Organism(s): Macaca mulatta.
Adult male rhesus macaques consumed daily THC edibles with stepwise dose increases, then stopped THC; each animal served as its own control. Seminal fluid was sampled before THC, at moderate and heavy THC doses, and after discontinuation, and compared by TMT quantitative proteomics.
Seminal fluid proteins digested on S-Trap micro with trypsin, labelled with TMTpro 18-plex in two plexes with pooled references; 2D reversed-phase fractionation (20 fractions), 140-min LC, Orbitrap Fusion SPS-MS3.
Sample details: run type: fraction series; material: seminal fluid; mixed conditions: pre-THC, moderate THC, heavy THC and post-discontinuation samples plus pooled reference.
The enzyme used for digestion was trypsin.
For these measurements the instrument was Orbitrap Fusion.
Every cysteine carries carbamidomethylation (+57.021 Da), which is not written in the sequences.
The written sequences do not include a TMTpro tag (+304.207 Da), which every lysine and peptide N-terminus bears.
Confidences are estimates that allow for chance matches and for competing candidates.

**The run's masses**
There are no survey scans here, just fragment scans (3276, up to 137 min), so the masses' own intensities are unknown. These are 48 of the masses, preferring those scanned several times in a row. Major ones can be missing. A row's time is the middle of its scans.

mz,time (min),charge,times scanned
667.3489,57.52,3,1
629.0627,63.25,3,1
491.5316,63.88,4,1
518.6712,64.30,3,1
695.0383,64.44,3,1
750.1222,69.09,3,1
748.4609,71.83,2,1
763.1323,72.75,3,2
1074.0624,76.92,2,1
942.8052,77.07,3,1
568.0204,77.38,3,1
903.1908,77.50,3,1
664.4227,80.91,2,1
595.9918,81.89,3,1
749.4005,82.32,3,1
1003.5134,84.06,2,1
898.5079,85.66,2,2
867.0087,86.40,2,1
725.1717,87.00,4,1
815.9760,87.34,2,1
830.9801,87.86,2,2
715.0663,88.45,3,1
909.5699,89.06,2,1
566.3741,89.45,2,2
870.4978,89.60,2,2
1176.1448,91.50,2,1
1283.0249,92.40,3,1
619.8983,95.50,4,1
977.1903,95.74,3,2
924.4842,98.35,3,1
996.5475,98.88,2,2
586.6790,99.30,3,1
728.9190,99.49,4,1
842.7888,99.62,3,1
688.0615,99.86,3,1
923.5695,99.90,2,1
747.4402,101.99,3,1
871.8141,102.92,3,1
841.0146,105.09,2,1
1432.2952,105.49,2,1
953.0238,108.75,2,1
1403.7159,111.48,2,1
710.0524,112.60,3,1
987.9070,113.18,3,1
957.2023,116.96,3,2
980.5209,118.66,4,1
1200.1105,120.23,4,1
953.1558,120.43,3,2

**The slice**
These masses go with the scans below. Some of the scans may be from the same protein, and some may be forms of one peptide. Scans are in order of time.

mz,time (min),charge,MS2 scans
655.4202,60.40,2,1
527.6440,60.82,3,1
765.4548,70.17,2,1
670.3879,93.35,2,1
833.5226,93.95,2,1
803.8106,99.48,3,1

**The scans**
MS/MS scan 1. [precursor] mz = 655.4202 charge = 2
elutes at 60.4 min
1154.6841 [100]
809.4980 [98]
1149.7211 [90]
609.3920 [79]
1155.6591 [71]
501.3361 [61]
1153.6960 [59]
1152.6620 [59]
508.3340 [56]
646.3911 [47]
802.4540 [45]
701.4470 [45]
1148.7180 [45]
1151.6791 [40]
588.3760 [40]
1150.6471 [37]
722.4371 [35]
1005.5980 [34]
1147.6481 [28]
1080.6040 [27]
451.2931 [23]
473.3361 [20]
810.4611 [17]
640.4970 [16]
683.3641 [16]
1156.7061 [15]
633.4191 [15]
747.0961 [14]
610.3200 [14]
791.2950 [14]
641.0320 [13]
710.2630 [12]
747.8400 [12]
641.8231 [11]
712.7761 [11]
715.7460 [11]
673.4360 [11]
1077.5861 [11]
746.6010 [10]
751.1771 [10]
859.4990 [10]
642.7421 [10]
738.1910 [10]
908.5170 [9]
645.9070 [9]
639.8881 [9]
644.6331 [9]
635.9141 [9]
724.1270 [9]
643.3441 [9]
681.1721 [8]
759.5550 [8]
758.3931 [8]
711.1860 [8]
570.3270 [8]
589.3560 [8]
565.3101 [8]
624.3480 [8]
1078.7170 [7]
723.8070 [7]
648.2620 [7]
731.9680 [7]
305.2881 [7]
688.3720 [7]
Possible identities:
1) PVSLTGK (confidence 99%)
Peak annotations: y5 = 809.4980, y3 = 609.3920, b2 = 501.3361, y2 = 508.3340, prec-H2O++ = 646.3911, b4 = 701.4470, b3 = 588.3760, a2 = 473.3361, b6 = 859.4990

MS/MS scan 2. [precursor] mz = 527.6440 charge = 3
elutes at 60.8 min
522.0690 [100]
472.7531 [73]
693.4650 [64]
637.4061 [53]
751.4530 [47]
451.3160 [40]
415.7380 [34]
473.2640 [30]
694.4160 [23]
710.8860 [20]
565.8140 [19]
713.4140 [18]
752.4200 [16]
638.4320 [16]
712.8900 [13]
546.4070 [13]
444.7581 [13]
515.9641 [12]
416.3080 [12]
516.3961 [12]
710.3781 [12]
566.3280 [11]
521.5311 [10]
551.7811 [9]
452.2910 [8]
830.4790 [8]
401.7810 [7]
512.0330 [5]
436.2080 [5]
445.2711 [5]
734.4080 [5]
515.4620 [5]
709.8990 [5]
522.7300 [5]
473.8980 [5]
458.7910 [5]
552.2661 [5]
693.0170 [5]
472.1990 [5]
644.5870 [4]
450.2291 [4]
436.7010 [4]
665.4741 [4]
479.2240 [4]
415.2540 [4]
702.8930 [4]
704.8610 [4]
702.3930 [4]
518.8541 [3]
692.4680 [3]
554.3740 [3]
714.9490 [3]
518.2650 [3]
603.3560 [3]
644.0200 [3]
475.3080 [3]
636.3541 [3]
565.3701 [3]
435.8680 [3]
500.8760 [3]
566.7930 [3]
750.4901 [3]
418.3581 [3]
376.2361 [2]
Possible identities:
1) AVAFHNWK (confidence 99%)
Peak annotations: b6++ = 472.7531, y2 = 637.4061, y3 = 751.4530, y1 = 451.3160, b5++ = 415.7380, b7++ = 565.8140, y4++ = 444.7581, b5 = 830.4790, y3-NH3 = 734.4080, y7++ = 603.3560, b2 = 475.3080, y3++ = 376.2361

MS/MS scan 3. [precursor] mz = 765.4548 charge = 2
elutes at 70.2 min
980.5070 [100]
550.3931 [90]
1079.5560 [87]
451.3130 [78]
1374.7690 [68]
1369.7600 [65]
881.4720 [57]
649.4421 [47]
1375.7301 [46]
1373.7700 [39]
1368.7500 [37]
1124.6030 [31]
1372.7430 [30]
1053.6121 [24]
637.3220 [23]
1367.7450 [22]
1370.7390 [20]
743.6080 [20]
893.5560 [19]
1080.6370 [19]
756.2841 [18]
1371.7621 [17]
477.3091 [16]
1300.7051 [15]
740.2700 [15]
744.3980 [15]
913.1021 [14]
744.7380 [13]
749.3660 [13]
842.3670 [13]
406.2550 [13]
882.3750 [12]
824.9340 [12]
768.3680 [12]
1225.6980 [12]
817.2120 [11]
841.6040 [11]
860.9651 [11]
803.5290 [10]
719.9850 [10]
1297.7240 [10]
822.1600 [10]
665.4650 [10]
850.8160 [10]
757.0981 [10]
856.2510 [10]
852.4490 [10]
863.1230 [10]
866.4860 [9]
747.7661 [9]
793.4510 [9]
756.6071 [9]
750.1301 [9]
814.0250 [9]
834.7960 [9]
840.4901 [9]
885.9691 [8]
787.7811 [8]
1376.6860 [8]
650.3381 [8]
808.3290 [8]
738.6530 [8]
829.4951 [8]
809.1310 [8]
Possible identities:
1) TACMLVVK (confidence 99%)
Peak annotations: b6 = 980.5070, y2 = 550.3931, b7 = 1079.5560, y1 = 451.3130, b5 = 881.4720, y3 = 649.4421, y7 = 1124.6030, y6 = 1053.6121, b3 = 637.3220, y5 = 893.5560, b2 = 477.3091, b1 = 406.2550, b4 = 768.3680

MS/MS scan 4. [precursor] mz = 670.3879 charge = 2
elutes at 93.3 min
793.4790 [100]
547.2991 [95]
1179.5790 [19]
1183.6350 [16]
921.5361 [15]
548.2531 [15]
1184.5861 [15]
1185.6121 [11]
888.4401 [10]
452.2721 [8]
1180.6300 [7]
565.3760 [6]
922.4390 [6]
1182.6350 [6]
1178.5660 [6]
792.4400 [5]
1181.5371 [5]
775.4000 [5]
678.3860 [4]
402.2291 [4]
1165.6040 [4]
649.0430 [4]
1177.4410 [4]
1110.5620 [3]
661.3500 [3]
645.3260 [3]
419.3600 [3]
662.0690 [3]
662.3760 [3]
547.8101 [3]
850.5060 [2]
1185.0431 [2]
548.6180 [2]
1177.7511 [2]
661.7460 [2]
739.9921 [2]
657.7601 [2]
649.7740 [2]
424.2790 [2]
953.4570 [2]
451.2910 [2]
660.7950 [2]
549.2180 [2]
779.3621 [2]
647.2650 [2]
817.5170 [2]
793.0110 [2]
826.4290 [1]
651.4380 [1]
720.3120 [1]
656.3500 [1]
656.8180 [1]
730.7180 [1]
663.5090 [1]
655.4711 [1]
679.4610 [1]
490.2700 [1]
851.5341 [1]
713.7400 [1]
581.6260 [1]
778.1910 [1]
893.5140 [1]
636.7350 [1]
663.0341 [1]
Possible identities:
1) FLLDGAPFR (confidence 98%)
Peak annotations: b4 = 793.4790, y5 = 547.2991, b6 = 921.5361, b1 = 452.2721, b2 = 565.3760, y7 = 775.4000, y3-NH3 = 402.2291, b5 = 850.5060, a1 = 424.2790, y4 = 490.2700

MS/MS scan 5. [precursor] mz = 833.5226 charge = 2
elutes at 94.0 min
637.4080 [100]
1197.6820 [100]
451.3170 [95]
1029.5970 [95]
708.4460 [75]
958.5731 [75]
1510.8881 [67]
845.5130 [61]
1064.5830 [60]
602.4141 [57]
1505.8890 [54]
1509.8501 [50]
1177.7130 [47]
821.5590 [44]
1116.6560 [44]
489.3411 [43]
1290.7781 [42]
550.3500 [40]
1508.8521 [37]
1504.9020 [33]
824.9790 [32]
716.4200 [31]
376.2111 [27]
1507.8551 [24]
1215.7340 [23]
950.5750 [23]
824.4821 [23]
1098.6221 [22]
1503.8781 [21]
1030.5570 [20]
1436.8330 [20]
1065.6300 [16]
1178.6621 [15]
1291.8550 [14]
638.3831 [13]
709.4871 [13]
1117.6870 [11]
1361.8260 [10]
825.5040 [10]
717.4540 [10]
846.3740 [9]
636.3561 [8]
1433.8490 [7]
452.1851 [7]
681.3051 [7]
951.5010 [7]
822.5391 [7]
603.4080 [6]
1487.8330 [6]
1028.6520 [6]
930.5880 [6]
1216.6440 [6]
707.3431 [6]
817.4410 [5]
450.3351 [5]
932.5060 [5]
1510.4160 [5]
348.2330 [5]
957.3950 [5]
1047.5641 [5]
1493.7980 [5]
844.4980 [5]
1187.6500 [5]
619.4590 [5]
Possible identities:
1) ALLNELASVK (confidence 99%)
Peak annotations: y3 = 637.4080, b9-H2O = 1197.6820, y1 = 451.3170, b7 = 1029.5970, y4 = 708.4460, b6 = 958.5731, b5 = 845.5130, y7 = 1064.5830, b3 = 602.4141, y8 = 1177.7130, y5 = 821.5590, b8 = 1116.6560, b2 = 489.3411, y9 = 1290.7781, prec-NH3++ = 824.9790, b9 = 1215.7340, y6 = 950.5750, prec-H2O++ = 824.4821, b8-H2O = 1098.6221, b3 M+1 = 603.4080, a6 = 930.5880, y7-NH3 = 1047.5641

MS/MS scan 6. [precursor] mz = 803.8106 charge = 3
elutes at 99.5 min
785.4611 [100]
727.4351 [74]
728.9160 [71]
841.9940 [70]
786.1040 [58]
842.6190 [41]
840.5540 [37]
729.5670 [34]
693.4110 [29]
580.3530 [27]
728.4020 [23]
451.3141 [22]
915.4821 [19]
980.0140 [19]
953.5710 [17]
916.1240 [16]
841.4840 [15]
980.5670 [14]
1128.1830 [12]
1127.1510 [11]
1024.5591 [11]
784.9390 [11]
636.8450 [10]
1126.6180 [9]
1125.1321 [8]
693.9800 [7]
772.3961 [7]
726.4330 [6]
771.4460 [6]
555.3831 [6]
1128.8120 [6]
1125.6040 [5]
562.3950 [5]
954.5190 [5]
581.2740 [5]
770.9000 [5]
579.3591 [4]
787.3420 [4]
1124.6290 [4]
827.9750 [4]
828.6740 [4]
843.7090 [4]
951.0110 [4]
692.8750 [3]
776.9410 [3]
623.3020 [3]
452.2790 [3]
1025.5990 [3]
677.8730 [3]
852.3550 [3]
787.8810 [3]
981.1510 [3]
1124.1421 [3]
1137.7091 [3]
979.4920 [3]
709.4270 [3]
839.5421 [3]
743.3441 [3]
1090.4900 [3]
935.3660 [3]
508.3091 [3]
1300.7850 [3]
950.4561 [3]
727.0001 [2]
Possible identities:
1) NKEEYLALIFEK (confidence 99%)
Peak annotations: b8++ = 785.4611, y3 = 727.4351, b7++ = 728.9160, b9++ = 841.9940, b6++ = 693.4110, y2 = 580.3530, y1 = 451.3141, b11++ = 980.0140, y5 = 953.5710, b3 = 980.5670, b5++ = 636.8450, y10-NH3++ = 771.4460, y10-H2O++ = 770.9000, b8-NH3++ = 776.9410, y7 = 1137.7091, y3-H2O = 709.4270, y8 = 1300.7850

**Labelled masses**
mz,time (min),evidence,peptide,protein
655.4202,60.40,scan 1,PVSLTGK,SERPINF2
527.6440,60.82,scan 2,AVAFHNWK,LYPD4
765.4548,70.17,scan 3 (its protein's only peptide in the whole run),TACMLVVK,Putative protease inhibitor WAP8 (F7HTE2) (rests on one peptide)
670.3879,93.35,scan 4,FLLDGAPFR,GLB1L
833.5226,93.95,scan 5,ALLNELASVK,PROM2
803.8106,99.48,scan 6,NKEEYLALIFEK,QSOX1